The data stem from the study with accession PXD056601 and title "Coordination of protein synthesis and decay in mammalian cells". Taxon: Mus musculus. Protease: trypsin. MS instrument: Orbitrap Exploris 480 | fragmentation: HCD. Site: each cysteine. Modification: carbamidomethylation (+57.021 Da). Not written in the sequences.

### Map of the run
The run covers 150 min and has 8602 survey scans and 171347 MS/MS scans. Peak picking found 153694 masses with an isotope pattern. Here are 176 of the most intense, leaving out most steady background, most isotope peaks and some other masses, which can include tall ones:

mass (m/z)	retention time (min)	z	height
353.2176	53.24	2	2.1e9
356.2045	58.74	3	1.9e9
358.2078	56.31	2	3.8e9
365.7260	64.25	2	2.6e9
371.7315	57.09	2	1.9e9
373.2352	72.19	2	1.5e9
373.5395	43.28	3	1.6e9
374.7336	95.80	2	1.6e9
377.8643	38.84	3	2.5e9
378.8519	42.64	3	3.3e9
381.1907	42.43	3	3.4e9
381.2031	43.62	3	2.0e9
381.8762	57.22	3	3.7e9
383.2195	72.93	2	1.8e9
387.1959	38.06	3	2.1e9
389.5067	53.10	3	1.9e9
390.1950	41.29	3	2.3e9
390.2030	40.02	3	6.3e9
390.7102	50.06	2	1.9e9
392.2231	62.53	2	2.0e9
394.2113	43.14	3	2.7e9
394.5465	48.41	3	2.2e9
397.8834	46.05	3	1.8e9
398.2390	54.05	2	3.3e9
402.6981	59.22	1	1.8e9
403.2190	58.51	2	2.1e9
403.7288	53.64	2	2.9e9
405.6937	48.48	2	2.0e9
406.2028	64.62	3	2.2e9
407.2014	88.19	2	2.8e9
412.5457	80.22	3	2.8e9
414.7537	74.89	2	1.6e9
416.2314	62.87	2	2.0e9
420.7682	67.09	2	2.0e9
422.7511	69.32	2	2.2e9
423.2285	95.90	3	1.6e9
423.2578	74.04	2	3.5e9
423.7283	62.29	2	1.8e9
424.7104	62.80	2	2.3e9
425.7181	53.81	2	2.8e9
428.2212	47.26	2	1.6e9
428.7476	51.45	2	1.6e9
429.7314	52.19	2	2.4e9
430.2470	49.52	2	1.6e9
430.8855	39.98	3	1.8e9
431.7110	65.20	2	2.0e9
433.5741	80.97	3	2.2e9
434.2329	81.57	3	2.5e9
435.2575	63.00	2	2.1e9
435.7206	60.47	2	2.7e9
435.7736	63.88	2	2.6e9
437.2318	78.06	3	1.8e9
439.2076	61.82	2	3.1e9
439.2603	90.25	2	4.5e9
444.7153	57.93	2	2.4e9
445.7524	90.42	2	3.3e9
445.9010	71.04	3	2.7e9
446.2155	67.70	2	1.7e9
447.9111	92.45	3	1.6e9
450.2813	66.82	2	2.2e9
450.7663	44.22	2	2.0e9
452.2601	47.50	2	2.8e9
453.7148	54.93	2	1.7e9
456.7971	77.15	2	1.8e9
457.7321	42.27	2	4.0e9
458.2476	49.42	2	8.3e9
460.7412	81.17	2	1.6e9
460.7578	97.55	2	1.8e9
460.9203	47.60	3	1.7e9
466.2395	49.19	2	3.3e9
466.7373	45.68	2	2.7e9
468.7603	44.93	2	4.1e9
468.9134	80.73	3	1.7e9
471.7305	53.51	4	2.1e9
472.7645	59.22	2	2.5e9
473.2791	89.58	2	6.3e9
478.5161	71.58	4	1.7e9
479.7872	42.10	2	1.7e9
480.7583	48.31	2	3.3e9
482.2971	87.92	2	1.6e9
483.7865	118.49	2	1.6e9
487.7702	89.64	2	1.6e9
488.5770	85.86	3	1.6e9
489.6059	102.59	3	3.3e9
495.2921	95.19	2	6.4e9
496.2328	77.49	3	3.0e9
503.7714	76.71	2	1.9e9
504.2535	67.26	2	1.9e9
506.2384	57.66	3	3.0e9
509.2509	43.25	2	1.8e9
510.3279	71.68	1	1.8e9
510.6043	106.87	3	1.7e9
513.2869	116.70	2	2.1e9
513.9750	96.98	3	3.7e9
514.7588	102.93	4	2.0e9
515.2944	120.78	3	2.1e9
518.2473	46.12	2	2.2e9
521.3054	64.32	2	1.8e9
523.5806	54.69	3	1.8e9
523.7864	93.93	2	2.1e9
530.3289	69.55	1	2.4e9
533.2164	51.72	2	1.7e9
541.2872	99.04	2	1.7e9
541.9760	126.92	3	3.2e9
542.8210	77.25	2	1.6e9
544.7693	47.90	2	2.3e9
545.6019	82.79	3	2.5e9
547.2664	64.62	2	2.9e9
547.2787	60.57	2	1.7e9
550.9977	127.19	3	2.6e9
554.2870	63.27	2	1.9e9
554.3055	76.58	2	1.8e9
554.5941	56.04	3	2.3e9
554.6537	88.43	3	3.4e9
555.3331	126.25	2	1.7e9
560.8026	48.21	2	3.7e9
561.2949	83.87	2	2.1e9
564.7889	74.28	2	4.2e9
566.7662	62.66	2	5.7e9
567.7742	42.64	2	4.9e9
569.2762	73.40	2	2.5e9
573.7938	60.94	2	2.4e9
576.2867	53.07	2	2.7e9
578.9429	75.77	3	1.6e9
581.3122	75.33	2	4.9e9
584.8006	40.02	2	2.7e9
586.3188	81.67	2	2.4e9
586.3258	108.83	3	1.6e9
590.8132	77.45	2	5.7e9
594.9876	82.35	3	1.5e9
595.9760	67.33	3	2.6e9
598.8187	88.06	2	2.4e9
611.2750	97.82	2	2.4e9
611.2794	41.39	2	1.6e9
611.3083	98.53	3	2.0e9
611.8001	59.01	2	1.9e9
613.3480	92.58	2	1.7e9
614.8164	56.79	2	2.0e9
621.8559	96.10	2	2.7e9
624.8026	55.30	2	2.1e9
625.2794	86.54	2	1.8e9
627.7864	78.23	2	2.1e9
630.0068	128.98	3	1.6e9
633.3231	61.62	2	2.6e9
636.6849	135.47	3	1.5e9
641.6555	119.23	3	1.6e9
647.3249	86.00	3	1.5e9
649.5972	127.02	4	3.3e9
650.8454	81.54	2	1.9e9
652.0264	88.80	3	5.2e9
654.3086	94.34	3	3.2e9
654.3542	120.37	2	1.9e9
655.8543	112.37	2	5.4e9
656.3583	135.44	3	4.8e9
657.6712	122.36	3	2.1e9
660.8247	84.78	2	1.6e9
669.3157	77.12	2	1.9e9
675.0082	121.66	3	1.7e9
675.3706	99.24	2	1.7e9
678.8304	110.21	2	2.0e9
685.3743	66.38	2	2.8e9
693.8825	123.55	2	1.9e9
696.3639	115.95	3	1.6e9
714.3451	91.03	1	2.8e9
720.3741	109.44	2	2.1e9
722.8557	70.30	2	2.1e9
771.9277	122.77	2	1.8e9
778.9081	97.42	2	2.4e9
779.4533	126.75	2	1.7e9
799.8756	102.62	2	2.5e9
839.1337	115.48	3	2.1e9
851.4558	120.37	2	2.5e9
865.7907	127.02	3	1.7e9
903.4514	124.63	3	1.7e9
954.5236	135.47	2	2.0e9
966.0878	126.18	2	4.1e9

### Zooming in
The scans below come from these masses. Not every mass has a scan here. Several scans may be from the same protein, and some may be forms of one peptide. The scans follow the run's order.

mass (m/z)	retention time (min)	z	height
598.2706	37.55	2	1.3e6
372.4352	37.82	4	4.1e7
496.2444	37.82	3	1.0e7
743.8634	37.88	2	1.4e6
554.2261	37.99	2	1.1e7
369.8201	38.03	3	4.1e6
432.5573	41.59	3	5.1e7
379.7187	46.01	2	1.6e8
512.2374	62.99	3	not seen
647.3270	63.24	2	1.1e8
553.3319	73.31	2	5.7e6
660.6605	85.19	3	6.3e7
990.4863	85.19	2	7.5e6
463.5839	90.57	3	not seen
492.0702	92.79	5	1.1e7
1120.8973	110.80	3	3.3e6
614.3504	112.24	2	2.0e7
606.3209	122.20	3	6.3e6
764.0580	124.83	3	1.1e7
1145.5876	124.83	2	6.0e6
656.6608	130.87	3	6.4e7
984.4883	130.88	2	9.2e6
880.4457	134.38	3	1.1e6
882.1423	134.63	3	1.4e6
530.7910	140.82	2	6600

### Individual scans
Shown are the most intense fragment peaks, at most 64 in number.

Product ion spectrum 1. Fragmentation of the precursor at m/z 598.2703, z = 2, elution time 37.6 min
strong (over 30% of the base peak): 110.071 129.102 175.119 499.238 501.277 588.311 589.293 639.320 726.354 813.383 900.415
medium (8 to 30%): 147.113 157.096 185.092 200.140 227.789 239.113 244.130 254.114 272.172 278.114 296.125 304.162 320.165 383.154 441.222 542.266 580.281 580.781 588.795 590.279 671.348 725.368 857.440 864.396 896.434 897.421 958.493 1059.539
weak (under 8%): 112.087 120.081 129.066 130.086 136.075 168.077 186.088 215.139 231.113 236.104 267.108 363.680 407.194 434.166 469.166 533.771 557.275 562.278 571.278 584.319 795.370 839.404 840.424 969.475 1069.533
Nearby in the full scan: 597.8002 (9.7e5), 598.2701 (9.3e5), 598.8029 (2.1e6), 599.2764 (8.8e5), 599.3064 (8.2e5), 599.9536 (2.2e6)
Leading candidate: [Gln->pyro-Glu]-QSPSSSPTHER (prob. 99%)
Source protein: Choline-phosphate cytidylyltransferase A (Pcyt1a, P49586)
Assignments: imm. H = 110.071, imm. R-NH3 = 112.087, int(SP-CO) = 157.096, y1+ = 175.119, int(SP) = 185.092, int(TH) = 239.113, int(HE) = 267.108, b3-H2O+ = 278.114, b3+ = 296.125, y2+ = 304.162, y5++ = 320.165, y6++ = 363.680, b4+ = 383.154, y7++ = 407.194, y3+ = 441.222, y9++ = 499.238, y4+ = 542.266, y5+ = 639.320, y6+ = 726.354, y7-H2O+ = 795.370, y7+ = 813.383, y8+ = 900.415

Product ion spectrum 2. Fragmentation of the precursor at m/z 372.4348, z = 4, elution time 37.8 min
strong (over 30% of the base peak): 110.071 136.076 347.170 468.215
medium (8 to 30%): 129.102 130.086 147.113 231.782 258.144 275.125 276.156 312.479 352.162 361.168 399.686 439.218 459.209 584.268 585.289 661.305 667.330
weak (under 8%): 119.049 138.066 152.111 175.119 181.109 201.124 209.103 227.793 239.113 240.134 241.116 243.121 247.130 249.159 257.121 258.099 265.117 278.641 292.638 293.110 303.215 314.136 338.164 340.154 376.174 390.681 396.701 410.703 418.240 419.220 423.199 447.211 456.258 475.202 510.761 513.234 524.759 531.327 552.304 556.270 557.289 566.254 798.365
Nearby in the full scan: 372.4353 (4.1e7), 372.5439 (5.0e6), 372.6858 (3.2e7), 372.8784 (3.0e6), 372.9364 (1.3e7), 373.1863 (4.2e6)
Leading candidate: HHTHAHVDIYEK (prob. 99%)
Source protein: NADPH:adrenodoxin oxidoreductase, mitochondrial (Fdxr, Q61578)
Assignments: imm. H = 110.071, y1-H2O+ = 129.102, y1-NH3+ = 130.086, imm. Y = 136.076, b2++ = 138.066, y1+ = 147.113, int(HA-CO) = 181.109, int(HA) = 209.103, int(HT) = 239.113, b6+++ = 241.116, a2+ = 247.130, b4++ = 257.121, y2-H2O+ = 258.144, b2+ = 275.125, y2+ = 276.156, b5++ = 292.638, b8+++ = 312.479, b6-H2O++ = 352.162, b6++ = 361.168, b3+ = 376.174, b7++ = 410.703, int(AHVD) = 423.199, y3+ = 439.218, int(HTHA) = 447.211, b8-H2O++ = 459.209, b8++ = 468.215, b4+ = 513.234, b9++ = 524.759, y4+ = 552.304, a5+ = 556.270, b5-H2O+ = 566.254, b5+ = 584.268, y5+ = 667.330

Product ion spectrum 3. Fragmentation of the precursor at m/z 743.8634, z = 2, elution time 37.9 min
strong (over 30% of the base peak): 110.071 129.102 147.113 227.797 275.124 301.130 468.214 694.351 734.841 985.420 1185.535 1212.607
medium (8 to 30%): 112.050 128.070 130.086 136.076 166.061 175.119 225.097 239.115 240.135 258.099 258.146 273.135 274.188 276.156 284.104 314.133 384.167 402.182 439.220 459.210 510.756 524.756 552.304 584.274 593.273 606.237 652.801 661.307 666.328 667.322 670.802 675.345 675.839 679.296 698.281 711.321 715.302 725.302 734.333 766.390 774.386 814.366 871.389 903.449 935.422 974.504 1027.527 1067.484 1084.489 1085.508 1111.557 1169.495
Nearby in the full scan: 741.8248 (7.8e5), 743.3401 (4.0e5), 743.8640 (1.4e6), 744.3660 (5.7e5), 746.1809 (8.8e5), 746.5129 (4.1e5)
The same neutral mass as scan 2, in a different charge state and at about the same time. The peaks in common include that scan's b5+, b8++, b9++, y1+, y2+, y3+, y4+ and y5+.
Leading candidate: HHTHAHVDIYEK (prob. 99%)
Source protein: NADPH:adrenodoxin oxidoreductase, mitochondrial (Fdxr, Q61578)
Assignments: imm. H = 110.071, y1-H2O+ = 129.102, y1-NH3+ = 130.086, imm. Y = 136.076, y1+ = 147.113, int(HT) = 239.115, y2-H2O+ = 258.146, b2+ = 275.124, y2+ = 276.156, y3+ = 439.220, b8-H2O++ = 459.210, b8++ = 468.214, b9++ = 524.756, y4+ = 552.304, b5+ = 584.274, y11-H2O++ = 666.328, y5+ = 667.322, b11++ = 670.802, y11++ = 675.345, y6+ = 766.390, y7+ = 903.449, b8+ = 935.422, y8+ = 974.504, y9+ = 1111.557, y10+ = 1212.607

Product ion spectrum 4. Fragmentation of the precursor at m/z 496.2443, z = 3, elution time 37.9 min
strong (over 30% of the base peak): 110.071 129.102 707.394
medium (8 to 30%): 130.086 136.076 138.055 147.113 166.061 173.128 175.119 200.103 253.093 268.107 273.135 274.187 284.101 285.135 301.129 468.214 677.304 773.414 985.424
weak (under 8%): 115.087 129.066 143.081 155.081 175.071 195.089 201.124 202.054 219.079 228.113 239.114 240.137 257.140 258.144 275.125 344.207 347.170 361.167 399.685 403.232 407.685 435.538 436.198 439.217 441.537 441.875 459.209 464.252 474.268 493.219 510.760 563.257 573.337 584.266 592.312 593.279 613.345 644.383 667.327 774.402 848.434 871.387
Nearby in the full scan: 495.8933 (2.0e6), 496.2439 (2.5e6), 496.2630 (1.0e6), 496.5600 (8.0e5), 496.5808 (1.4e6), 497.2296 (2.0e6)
The same neutral mass as scan 2, at another charge and at about the same time. The peaks in common include that scan's b2+, b5+, b6++, b8++, y1+, y3+ and y5+.
Leading candidate: HHTHAHVDIYEK (prob. 99%)
Source protein: NADPH:adrenodoxin oxidoreductase, mitochondrial (Fdxr, Q61578)
Assignments: imm. H = 110.071, y1-H2O+ = 129.102, y1-NH3+ = 130.086, imm. Y = 136.076, y1+ = 147.113, y2-H2O+ = 258.144, b2+ = 275.125, b6++ = 361.167, y3+ = 439.217, b8-H2O++ = 459.209, b8++ = 468.214, b5+ = 584.266, y5+ = 667.327

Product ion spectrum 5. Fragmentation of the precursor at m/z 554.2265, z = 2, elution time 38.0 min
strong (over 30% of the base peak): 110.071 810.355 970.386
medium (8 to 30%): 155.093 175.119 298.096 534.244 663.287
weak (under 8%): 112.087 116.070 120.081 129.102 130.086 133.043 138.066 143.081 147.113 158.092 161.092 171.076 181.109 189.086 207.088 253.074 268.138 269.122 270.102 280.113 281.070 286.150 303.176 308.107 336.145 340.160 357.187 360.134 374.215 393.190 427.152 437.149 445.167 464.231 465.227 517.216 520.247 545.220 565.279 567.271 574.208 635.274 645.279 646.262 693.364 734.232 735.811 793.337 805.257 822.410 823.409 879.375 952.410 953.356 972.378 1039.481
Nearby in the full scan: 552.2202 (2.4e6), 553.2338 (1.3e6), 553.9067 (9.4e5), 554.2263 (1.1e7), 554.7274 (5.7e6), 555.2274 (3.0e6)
Leading candidate: HCFECAQR (prob. 99%)
Source protein: Arf-GAP domain and FG repeat-containing protein 2 (Agfg2, Q80WC7)
Assignments: imm. H = 110.071, imm. R-NH3 = 112.087, imm. F = 120.081, imm. C(cam) = 133.043, y1-NH3+ = 158.092, y1+ = 175.119, a2+ = 270.102, int(CF-CO) = 280.113, y2-NH3+ = 286.150, b2+ = 298.096, y2+ = 303.176, int(CF) = 308.107, y3-NH3+ = 357.187, int(CAQ) = 360.134, y3+ = 374.215, b3-H2O+ = 427.152, int(CFE) = 437.149, b3+ = 445.167, y4-NH3+ = 517.216, y4+ = 534.244, prec-H2O++ = 545.220, b4+ = 574.208, y5-H2O+ = 645.279, y5-NH3+ = 646.262, y5+ = 663.287, b5+ = 734.232, y6+ = 810.355, y7-NH3+ = 953.356, y7+ = 970.386
Likely interfering peptide: STSNDDSEEKTASMR, charge 3, m/z 553.23; its peaks: b2+ = 189.086, y3+ = 393.190, y4+ = 464.231, y5+ = 565.279, y7+ = 822.410

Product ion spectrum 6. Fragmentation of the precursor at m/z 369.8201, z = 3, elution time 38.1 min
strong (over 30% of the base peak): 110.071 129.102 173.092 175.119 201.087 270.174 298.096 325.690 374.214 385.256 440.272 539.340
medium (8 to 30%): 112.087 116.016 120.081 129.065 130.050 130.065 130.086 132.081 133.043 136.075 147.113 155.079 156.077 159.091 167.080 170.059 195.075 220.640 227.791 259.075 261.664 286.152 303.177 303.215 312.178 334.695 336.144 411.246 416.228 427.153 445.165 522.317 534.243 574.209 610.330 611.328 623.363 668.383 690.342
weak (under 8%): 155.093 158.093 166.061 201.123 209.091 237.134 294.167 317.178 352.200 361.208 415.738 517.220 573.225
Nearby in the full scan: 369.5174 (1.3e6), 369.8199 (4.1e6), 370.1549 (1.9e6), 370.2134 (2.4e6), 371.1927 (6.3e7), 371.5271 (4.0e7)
Same neutral mass as scan 5, in a different charge state and at about the same time. Recurring here: scan 5's b2+, b3+, b4+, y1+, y2+, y3+ and y4+.
Leading candidate: HCFECAQR (prob. 99%)
Source protein: Arf-GAP domain and FG repeat-containing protein 2 (Agfg2, Q80WC7)
Assignments: imm. H = 110.071, imm. R-NH3 = 112.087, imm. F = 120.081, imm. C(cam) = 133.043, y1-NH3+ = 158.093, y1+ = 175.119, y2-NH3+ = 286.152, b2+ = 298.096, y2+ = 303.177, y3+ = 374.214, b3-H2O+ = 427.153, b3+ = 445.165, y4-NH3+ = 517.220, y4+ = 534.243, b4+ = 574.209

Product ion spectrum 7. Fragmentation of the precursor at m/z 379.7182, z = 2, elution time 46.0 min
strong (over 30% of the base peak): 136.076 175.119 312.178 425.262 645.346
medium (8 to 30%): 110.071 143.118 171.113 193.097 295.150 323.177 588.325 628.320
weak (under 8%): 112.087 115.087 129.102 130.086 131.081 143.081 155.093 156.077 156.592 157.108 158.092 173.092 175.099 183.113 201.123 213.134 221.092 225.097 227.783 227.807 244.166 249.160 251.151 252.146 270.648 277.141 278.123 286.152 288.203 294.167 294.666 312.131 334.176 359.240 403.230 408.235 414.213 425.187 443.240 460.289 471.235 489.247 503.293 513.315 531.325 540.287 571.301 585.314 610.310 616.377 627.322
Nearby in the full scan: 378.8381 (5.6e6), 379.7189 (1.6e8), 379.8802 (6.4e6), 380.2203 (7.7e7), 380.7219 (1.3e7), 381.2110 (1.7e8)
Leading candidate: unidentified

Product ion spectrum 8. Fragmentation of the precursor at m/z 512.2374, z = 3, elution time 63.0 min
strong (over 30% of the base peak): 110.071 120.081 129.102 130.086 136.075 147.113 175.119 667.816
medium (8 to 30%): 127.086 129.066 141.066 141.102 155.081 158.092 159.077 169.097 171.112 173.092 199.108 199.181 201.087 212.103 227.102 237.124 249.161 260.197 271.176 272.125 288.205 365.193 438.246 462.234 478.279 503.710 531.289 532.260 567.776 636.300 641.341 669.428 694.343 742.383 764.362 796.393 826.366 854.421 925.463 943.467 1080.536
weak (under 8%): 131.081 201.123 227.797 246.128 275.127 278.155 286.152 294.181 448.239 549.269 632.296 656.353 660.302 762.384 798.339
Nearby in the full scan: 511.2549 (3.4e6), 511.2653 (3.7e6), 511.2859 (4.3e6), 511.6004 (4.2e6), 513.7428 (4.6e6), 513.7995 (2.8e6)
Leading candidate: AEAEAASEVWCRR (prob. 99%)
Source protein: Arf-GAP domain and FG repeat-containing protein 2 (Agfg2, Q80WC7)
Assignments: y1-NH3+ = 158.092, a2+ = 173.092, y1+ = 175.119, b2+ = 201.087, y3++ = 246.128, b3+ = 272.125, y8++ = 532.260, y9++ = 567.776, y10++ = 632.296, y4-NH3+ = 660.302, y11++ = 667.816
Likely interfering peptide: GPSLKGDLGASSPSMK, charge 3, m/z 511.26; its peaks: y1+ = 147.113, b2+ = 155.081, y2+ = 278.155, y4+ = 462.234, y5+ = 549.269, y6+ = 636.300, y8+ = 764.362

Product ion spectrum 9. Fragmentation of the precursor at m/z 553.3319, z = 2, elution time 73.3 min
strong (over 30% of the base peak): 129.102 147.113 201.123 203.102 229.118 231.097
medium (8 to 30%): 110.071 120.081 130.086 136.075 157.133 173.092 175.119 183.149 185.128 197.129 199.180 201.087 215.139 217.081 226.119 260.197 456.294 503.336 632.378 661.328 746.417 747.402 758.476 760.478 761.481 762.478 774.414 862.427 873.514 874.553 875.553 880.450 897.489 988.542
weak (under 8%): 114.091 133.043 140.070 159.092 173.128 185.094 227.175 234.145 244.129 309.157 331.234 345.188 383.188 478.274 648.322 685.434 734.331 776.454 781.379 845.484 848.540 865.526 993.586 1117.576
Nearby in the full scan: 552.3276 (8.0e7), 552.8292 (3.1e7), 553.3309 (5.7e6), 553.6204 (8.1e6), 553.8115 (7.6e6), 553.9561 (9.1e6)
Leading candidate: not identified

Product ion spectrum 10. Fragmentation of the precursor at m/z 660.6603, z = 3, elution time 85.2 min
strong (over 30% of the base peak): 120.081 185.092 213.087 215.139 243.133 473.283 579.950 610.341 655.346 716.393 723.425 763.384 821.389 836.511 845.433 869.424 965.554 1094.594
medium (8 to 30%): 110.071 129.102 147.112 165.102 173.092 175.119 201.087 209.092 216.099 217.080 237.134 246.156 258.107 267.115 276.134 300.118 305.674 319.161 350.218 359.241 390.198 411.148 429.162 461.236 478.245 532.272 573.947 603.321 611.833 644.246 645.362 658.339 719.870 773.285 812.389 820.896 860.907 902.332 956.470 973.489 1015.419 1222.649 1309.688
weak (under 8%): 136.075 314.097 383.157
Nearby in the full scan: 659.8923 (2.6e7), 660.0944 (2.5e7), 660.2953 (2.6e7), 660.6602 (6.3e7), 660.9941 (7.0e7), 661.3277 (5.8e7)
Leading candidate: IEPDSESQEEIIHNIAR (prob. 99%)
Source protein: BH3-interacting domain death agonist (Bid, P70444)
Assignments: imm. H = 110.071, y1+ = 175.119, int(PD-CO) = 185.092, int(PD) = 213.087, a2+ = 215.139, int(SQ) = 216.099, int(SE) = 217.080, b2+ = 243.133, y2+ = 246.156, int(QE) = 258.107, int(PDS) = 300.118, y5++ = 305.674, y3+ = 359.241, int(EPDS) = 429.162, y4+ = 473.283, y15+++ = 579.950, y10-NH3++ = 603.321, y5+ = 610.341, y10++ = 611.833, y11++ = 655.346, y12++ = 719.870, y6+ = 723.425, y13++ = 763.384, y14-NH3++ = 812.389, y14++ = 820.896, y7+ = 836.511, y15-NH3++ = 860.907, y15++ = 869.424, y8+ = 965.554, b9+ = 1015.419, y9+ = 1094.594, y10+ = 1222.649, y11+ = 1309.688
Likely interfering peptide: EAFQEALAAAGDK, charge 2, m/z 660.82; its peaks: y1+ = 147.112, b2+ = 201.087, y3+ = 319.161, y4+ = 390.198, y5+ = 461.236, y6+ = 532.272, y8+ = 716.393, y9+ = 845.433, y10+ = 973.489

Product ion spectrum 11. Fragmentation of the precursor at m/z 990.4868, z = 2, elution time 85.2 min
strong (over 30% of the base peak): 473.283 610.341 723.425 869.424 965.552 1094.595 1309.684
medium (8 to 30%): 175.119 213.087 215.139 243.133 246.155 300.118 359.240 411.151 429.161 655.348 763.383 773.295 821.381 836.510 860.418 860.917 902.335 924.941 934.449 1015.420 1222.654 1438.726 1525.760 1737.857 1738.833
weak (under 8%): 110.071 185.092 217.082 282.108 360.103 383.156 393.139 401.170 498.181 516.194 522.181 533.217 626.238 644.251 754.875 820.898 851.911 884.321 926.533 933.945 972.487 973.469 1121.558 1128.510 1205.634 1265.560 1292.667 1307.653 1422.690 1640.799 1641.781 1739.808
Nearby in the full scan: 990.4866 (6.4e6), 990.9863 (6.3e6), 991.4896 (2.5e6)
Same neutral mass as scan 10, in a different charge state and at about the same time. Shared peaks include scan 10's y8+, y9+, y10+, y11+, y11++, y13++, y14++ and y15++.
Leading candidate: IEPDSESQEEIIHNIAR (prob. 99%)
Source protein: BH3-interacting domain death agonist (Bid, P70444)
Assignments: imm. H = 110.071, y1+ = 175.119, int(PD-CO) = 185.092, int(PD) = 213.087, a2+ = 215.139, int(SE) = 217.082, b2+ = 243.133, y2+ = 246.155, int(PDS-H2O) = 282.108, int(PDS) = 300.118, y3+ = 359.240, int(EPDS) = 429.161, y4+ = 473.283, int(PDSES) = 516.194, y5+ = 610.341, int(PDSESQ) = 644.251, y11++ = 655.348, y6+ = 723.425, y13-NH3++ = 754.875, y13++ = 763.383, y14++ = 820.898, y7+ = 836.510, y15-H2O++ = 860.418, y15-NH3++ = 860.917, y15++ = 869.424, y16-H2O++ = 924.941, y16++ = 933.945, y16++ iso1 = 934.449, y8+ = 965.552, b9+ = 1015.420, y9+ = 1094.595, y10-NH3+ = 1205.634, y10+ = 1222.654, y11-NH3+ = 1292.667, y11+ = 1309.684, y12+ = 1438.726, y13+ = 1525.760, y14+ = 1640.799

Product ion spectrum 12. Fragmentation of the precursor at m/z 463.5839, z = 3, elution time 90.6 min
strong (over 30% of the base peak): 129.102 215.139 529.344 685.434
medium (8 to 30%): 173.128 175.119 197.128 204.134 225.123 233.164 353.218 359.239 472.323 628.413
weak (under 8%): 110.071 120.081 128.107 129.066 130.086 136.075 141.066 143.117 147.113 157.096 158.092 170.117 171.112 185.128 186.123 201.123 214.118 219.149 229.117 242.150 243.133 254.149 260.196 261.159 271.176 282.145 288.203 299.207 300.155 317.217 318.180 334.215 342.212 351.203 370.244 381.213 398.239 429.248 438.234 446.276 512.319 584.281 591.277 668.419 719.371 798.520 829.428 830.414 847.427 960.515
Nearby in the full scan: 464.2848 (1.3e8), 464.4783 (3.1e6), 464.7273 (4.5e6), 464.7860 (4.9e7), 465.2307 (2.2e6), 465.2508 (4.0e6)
Leading candidate: SIDLIQKWEEK (prob. 90%)
Source protein: Choline-phosphate cytidylyltransferase A (Pcyt1a, P49586)
Assignments: y1-H2O+ = 129.102, y1-NH3+ = 130.086, y1+ = 147.113, a2+ = 173.128, b2+ = 201.123, y4+ = 591.277, y5+ = 719.371, y6+ = 847.427, y7+ = 960.515

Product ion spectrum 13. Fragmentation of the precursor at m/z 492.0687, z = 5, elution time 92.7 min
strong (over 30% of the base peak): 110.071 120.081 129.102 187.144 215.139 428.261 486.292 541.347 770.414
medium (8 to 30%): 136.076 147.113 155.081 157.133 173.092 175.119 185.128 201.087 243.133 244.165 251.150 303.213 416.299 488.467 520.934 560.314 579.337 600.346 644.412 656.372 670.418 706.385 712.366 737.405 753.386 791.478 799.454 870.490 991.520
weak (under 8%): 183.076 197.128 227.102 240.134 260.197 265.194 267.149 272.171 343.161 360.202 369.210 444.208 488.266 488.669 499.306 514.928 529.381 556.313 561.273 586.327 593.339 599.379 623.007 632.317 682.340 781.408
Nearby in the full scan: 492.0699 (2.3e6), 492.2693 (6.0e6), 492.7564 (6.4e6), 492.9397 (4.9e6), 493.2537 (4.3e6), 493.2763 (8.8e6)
Leading candidate: no peptide assigned

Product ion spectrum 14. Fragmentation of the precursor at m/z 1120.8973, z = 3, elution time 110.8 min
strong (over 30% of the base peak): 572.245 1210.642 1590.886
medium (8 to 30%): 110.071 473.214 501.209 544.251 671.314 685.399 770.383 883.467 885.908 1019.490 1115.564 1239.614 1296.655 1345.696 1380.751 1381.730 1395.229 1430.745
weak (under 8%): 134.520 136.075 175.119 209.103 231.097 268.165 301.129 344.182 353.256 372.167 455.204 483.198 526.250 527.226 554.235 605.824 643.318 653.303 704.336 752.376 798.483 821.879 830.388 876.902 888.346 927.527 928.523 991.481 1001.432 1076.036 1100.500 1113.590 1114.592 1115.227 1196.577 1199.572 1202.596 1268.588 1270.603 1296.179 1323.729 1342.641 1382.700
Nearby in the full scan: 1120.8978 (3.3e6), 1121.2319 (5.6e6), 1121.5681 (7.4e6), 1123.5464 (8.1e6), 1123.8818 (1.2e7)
Leading candidate: EAYHAVVLSYGAEDHQPLGIPGEELPGVVSAR (prob. 99%)
Source protein: NADPH:adrenodoxin oxidoreductase, mitochondrial (Fdxr, Q61578)
Assignments: imm. H = 110.071, imm. Y = 136.075, y1+ = 175.119, int(HA) = 209.103, int(PLG) = 268.165, int(YH) = 301.129, int(AYH) = 372.167, a4+ = 473.214, b4-H2O+ = 483.198, b4+ = 501.209, int(PGEEL) = 526.250, a5+ = 544.251, b5-H2O+ = 554.235, b5+ = 572.245, y12++ = 605.824, a6+ = 643.318, b6-H2O+ = 653.303, b6+ = 671.314, y7+ = 685.399, b7-H2O+ = 752.376, b7+ = 770.383, y8+ = 798.483, b15++ = 821.879, b16-H2O++ = 876.902, b8+ = 883.467, b16++ = 885.908, y9+ = 927.527, y9+ iso1 = 928.523, b19++ = 1019.490, b20++ = 1076.036, y11+ = 1113.590, prec-NH3+++ = 1115.227, prec-NH3+++ iso1 = 1115.564, y12+ = 1210.642, y24++ = 1239.614, y13+ = 1323.729, y26++ = 1345.696, y14+ = 1380.751, y27++ = 1395.229, y28++ = 1430.745, y16+ = 1590.886

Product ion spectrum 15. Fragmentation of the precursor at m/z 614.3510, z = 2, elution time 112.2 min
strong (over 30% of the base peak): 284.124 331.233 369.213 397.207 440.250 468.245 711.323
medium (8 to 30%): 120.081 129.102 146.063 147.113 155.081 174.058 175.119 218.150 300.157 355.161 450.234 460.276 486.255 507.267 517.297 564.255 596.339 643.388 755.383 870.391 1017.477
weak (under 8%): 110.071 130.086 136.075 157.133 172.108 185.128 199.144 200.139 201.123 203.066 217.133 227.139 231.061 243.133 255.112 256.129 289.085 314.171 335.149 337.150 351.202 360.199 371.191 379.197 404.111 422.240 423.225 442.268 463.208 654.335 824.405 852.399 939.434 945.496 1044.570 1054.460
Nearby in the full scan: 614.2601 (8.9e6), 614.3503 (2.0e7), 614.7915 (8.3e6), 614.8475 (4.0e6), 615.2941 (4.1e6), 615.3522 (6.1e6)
Leading candidate: none found
A peptide near this m/z would explain some peaks: NPFDTFFGQR, charge 2, m/z 614.79; its peaks: y1+ = 175.119, y3+ = 360.199, y4+ = 507.267, y5+ = 654.335, y6+ = 755.383, y8+ = 1017.477, b9+ = 1054.460

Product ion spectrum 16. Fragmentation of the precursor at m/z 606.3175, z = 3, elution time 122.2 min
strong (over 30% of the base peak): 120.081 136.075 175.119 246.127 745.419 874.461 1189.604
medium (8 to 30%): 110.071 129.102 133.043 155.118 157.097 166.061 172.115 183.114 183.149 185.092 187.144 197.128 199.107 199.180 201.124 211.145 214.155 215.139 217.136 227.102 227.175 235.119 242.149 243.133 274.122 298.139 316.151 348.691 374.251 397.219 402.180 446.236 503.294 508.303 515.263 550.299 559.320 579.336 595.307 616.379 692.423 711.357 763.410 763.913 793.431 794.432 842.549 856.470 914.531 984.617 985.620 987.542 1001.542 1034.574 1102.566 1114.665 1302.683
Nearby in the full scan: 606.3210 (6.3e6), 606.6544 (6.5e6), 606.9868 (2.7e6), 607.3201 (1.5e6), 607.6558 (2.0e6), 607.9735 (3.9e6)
Leading candidate: CLQLLSDLEELEAKR (prob. 99%)
Source protein: Vacuolar ATPase assembly protein VMA22 (Vma22, Q8VE99)
Assignments: a1+ = 133.043, y1+ = 175.119, a2+ = 246.127, b2+ = 274.122, int(LSD-H2O) = 298.139, int(LSD) = 316.151, y3+ = 374.251, b3+ = 402.180, y4+ = 503.294, b4+ = 515.263, y10++ = 595.307, y5+ = 616.379, y6+ = 745.419, y13-H2O++ = 763.410, y13-NH3++ = 763.913, y7+ = 874.461, y8+ = 987.542, y9+ = 1102.566, y10+ = 1189.604, y11+ = 1302.683

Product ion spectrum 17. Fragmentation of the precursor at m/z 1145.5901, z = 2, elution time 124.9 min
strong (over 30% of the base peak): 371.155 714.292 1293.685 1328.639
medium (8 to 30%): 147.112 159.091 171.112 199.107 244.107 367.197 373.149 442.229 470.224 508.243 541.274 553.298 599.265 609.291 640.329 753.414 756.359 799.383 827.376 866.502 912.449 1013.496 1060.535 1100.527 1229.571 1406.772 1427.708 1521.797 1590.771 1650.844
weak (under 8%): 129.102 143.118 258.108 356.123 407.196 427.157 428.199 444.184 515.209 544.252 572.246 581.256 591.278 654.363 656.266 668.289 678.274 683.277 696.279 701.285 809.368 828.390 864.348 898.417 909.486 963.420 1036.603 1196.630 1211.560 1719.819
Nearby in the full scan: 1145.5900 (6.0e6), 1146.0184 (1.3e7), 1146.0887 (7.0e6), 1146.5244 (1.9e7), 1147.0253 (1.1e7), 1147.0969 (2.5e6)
Leading candidate: AVPTGDVEDLPCGLLLSSVGYK (prob. 99%)
Source protein: NADPH:adrenodoxin oxidoreductase, mitochondrial (Fdxr, Q61578)
Assignments: y1-H2O+ = 129.102, a2+ = 143.118, y1+ = 147.112, b2+ = 171.112, y3+ = 367.197, int(PTGD) = 371.155, int(LPCG) = 428.199, int(PTGDV) = 470.224, y5+ = 553.298, int(PTGDVE) = 599.265, b7+ = 640.329, int(PCGLLL) = 654.363, y7+ = 753.414, y8+ = 866.502, y10+ = 1036.603, y20++ = 1060.535, y11+ = 1196.630, y12+ = 1293.685, y13+ = 1406.772, y14+ = 1521.797, b16+ = 1650.844
Likely interfering peptide: WGEAGAEYVVESTGVFTTMEK, charge 2, m/z 1146.02; its peaks: b2+ = 244.107, b3+ = 373.149, y3+ = 407.196, b4+ = 444.184, y4+ = 508.243, b6+ = 572.246, y5+ = 609.291, b7+ = 701.285, y6+ = 756.359, b8+ = 864.348, y8+ = 912.449, b9+ = 963.420, y9+ = 1013.496, y10+ = 1100.527, y11+ = 1229.571, y12+ = 1328.639, y13+ = 1427.708, y14+ = 1590.771, y15+ = 1719.819

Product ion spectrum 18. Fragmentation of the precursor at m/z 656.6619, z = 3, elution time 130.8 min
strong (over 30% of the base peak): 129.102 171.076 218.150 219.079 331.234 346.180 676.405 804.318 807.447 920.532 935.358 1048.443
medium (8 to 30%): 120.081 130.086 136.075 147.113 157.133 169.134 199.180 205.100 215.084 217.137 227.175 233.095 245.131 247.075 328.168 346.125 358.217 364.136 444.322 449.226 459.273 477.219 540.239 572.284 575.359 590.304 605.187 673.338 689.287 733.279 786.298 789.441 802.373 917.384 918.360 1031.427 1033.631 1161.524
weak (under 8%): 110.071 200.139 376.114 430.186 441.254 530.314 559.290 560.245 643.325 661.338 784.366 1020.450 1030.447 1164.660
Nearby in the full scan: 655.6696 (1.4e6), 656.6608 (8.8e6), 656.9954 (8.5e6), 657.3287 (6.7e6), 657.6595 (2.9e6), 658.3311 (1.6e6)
Leading candidate: DMENDKAMLIMTMLLAK (prob. 99%)
Source protein: BH3-interacting domain death agonist (Bid, P70444)
Assignments: y1-H2O+ = 129.102, y1-NH3+ = 130.086, y1+ = 147.113, int(LI-CO) = 199.180, y2-H2O+ = 200.139, int(MT-CO) = 205.100, int(MT-H2O) = 215.084, int(ML-CO) = 217.137, y2+ = 218.150, a2+ = 219.079, int(LI) = 227.175, int(MT) = 233.095, int(ML) = 245.131, b2+ = 247.075, int(IMT-H2O) = 328.168, y3+ = 331.234, int(MTM-H2O) = 346.125, int(IMT) = 346.180, int(MLI) = 358.217, int(MTM) = 364.136, b3+ = 376.114, y4+ = 444.322, int(IMTM) = 477.219, y5+ = 575.359, b5+ = 605.187, y6+ = 676.405, b6+ = 733.279, y7-H2O+ = 789.441, b7+ = 804.318, y7+ = 807.447, y8+ = 920.532, b8+ = 935.358, a9+ = 1020.450, b9+ = 1048.443, b10+ = 1161.524, y10+ = 1164.660

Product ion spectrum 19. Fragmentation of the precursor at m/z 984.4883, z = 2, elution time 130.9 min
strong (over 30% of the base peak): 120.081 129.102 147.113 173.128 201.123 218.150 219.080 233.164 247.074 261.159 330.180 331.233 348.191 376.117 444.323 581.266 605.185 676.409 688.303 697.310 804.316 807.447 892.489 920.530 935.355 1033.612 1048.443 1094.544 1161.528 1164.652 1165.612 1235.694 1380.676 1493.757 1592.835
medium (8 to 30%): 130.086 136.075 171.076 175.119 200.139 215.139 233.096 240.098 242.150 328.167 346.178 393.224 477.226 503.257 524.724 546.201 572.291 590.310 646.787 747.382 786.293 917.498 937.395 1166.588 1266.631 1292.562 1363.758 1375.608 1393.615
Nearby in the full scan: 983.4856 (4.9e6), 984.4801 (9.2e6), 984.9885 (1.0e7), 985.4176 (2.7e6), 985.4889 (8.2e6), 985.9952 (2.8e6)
The same neutral mass as scan 18, at another charge and at about the same time. Recurring here: scan 18's y1+, y2+, y3+, y4+, y6+, y7+, y8+ and y10+.
Leading candidate: DMENDKAMLIMTMLLAK (prob. 99%)
Source protein: BH3-interacting domain death agonist (Bid, P70444)
Assignments: y1-H2O+ = 129.102, y1-NH3+ = 130.086, y1+ = 147.113, y2-H2O+ = 200.139, y2-NH3+ = 201.123, y2+ = 218.150, a2+ = 219.080, int(MT) = 233.096, b2+ = 247.074, int(IMT-H2O) = 328.167, y3+ = 331.233, int(IMT) = 346.178, b3+ = 376.117, y4+ = 444.323, b9++ = 524.724, b10++ = 581.266, b5+ = 605.185, b11++ = 646.787, y6+ = 676.409, b12-H2O++ = 688.303, b12++ = 697.310, b7+ = 804.316, y7+ = 807.447, y8+ = 920.530, b8+ = 935.355, y9+ = 1033.612, b9+ = 1048.443, b10+ = 1161.528, y10+ = 1164.652, y11+ = 1235.694, b11+ = 1292.562, b12-H2O+ = 1375.608, b12+ = 1393.615
Likely interfering peptide: LFSLEQQASILQVLNTASDKELEAFR, charge 3, m/z 984.19; its peaks: y1+ = 175.119, b2+ = 261.159, b3+ = 348.191, y3+ = 393.224, y7+ = 892.489, y9+ = 1094.544, y11+ = 1266.631, y12+ = 1380.676, y13+ = 1493.757, y14+ = 1592.835

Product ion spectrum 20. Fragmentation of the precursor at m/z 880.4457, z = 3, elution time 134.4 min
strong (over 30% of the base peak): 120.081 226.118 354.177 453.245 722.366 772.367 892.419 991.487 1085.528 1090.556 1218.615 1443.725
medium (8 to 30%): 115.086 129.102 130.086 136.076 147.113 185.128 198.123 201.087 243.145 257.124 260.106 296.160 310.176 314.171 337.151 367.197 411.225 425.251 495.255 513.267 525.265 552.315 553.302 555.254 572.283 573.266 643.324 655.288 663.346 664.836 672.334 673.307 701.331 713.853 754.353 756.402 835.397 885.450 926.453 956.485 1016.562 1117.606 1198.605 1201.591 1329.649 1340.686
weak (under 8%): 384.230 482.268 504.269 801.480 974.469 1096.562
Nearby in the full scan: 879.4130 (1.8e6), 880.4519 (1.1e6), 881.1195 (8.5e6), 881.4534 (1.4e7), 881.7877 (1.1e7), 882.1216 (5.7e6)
Leading candidate: GPTGVITTTMTDSFLTSQALLEDLK (prob. 55%)
Source protein: NADPH:adrenodoxin oxidoreductase, mitochondrial (Fdxr, Q61578), if the peptide is right
Assignments: imm. F = 120.081, y1-H2O+ = 129.102, y1-NH3+ = 130.086, y1+ = 147.113, y4+ = 504.269, y7+ = 801.480, y9+ = 1016.562, y10+ = 1117.606

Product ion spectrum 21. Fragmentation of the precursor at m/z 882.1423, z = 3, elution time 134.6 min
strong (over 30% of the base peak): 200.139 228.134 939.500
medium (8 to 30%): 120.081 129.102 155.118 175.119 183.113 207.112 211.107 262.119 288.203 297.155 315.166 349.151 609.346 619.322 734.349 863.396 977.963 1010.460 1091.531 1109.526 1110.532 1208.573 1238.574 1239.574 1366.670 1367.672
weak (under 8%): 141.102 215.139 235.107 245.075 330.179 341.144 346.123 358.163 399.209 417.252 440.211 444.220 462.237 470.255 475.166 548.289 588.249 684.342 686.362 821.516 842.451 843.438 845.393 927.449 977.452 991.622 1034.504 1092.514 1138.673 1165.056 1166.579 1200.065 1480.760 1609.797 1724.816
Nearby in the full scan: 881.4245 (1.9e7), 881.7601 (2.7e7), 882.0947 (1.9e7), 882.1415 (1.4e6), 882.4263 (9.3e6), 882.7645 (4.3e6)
Leading candidate: ELGSAVVPQDPLNWFGILVPHSLR (prob. 60%)
Source protein: Vacuolar ATPase assembly protein VMA22 (Vma22, Q8VE99), if the peptide is right
Assignments: imm. F = 120.081, y1+ = 175.119, a2+ = 215.139, y2+ = 288.203, b5-H2O+ = 440.211, y5+ = 609.346, y10+ = 1138.673
Likely interfering peptide: NLSFNITEDELKEVFEDAMEIR, charge 3, m/z 881.43; its peaks: b2+ = 228.134, b3+ = 315.166, b4+ = 462.237, y4+ = 548.289, y5+ = 619.322, y6+ = 734.349, y7+ = 863.396, y8+ = 1010.460, y9+ = 1109.526, y10+ = 1238.574, y11+ = 1366.670

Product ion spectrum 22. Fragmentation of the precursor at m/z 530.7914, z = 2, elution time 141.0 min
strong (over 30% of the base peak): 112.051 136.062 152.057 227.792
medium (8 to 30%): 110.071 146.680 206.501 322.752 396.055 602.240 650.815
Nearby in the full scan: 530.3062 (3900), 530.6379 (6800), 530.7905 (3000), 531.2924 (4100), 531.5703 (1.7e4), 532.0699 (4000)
Leading candidate: unassigned

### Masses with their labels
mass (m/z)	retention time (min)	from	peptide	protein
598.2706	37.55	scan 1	[Gln->pyro-Glu]-QSPSSSPTHER	Pcyt1a
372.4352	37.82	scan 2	HHTHAHVDIYEK	Fdxr
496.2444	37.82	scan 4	HHTHAHVDIYEK	Fdxr
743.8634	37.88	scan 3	HHTHAHVDIYEK	Fdxr
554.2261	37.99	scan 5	HCFECAQR	Agfg2
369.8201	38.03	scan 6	HCFECAQR	Agfg2
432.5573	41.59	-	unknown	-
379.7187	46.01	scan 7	unknown	-
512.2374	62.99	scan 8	AEAEAASEVWCRR	Agfg2
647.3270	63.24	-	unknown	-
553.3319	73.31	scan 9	unknown	-
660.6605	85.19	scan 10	IEPDSESQEEIIHNIAR	Bid
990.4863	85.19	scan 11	IEPDSESQEEIIHNIAR	Bid
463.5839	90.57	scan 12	SIDLIQKWEEK	Pcyt1a
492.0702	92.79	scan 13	unknown	-
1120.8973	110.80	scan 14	EAYHAVVLSYGAEDHQPLGIPGEELPGVVSAR	Fdxr
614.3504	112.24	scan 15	unknown	-
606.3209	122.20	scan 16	CLQLLSDLEELEAKR	Vma22
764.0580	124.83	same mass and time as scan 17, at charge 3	AVPTGDVEDLPCGLLLSSVGYK	Fdxr
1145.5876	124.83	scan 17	AVPTGDVEDLPCGLLLSSVGYK	Fdxr
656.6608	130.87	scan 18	DMENDKAMLIMTMLLAK	Bid
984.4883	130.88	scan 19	DMENDKAMLIMTMLLAK	Bid
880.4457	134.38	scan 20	GPTGVITTTMTDSFLTSQALLEDLK (uncertain)	Fdxr, if the peptide is right
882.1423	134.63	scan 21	ELGSAVVPQDPLNWFGILVPHSLR (uncertain)	Vma22, if the peptide is right
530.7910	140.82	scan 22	unknown	-

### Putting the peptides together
- Scans 1 and 12: 2 peptides of Choline-phosphate cytidylyltransferase A (Pcyt1a, P49586). These scans cover residues 271-281 and 318-328 of its 367 residues.
- Scans 2, 3, 4, 14 and 17: 3 peptides of NADPH:adrenodoxin oxidoreductase, mitochondrial (Fdxr, Q61578). These scans cover residues 62-73, 127-158 and 345-366 of its 494 residues. Scan 20 may belong here too.
- Scans 5, 6 and 8: 2 peptides of Arf-GAP domain and FG repeat-containing protein 2 (Agfg2, Q80WC7). These scans cover residues 20-32 and 46-53 of its 479 residues.
- Scans 10, 11, 18 and 19: 2 peptides of BH3-interacting domain death agonist (Bid, P70444). These scans cover residues 72-88 and 141-157 of its 195 residues.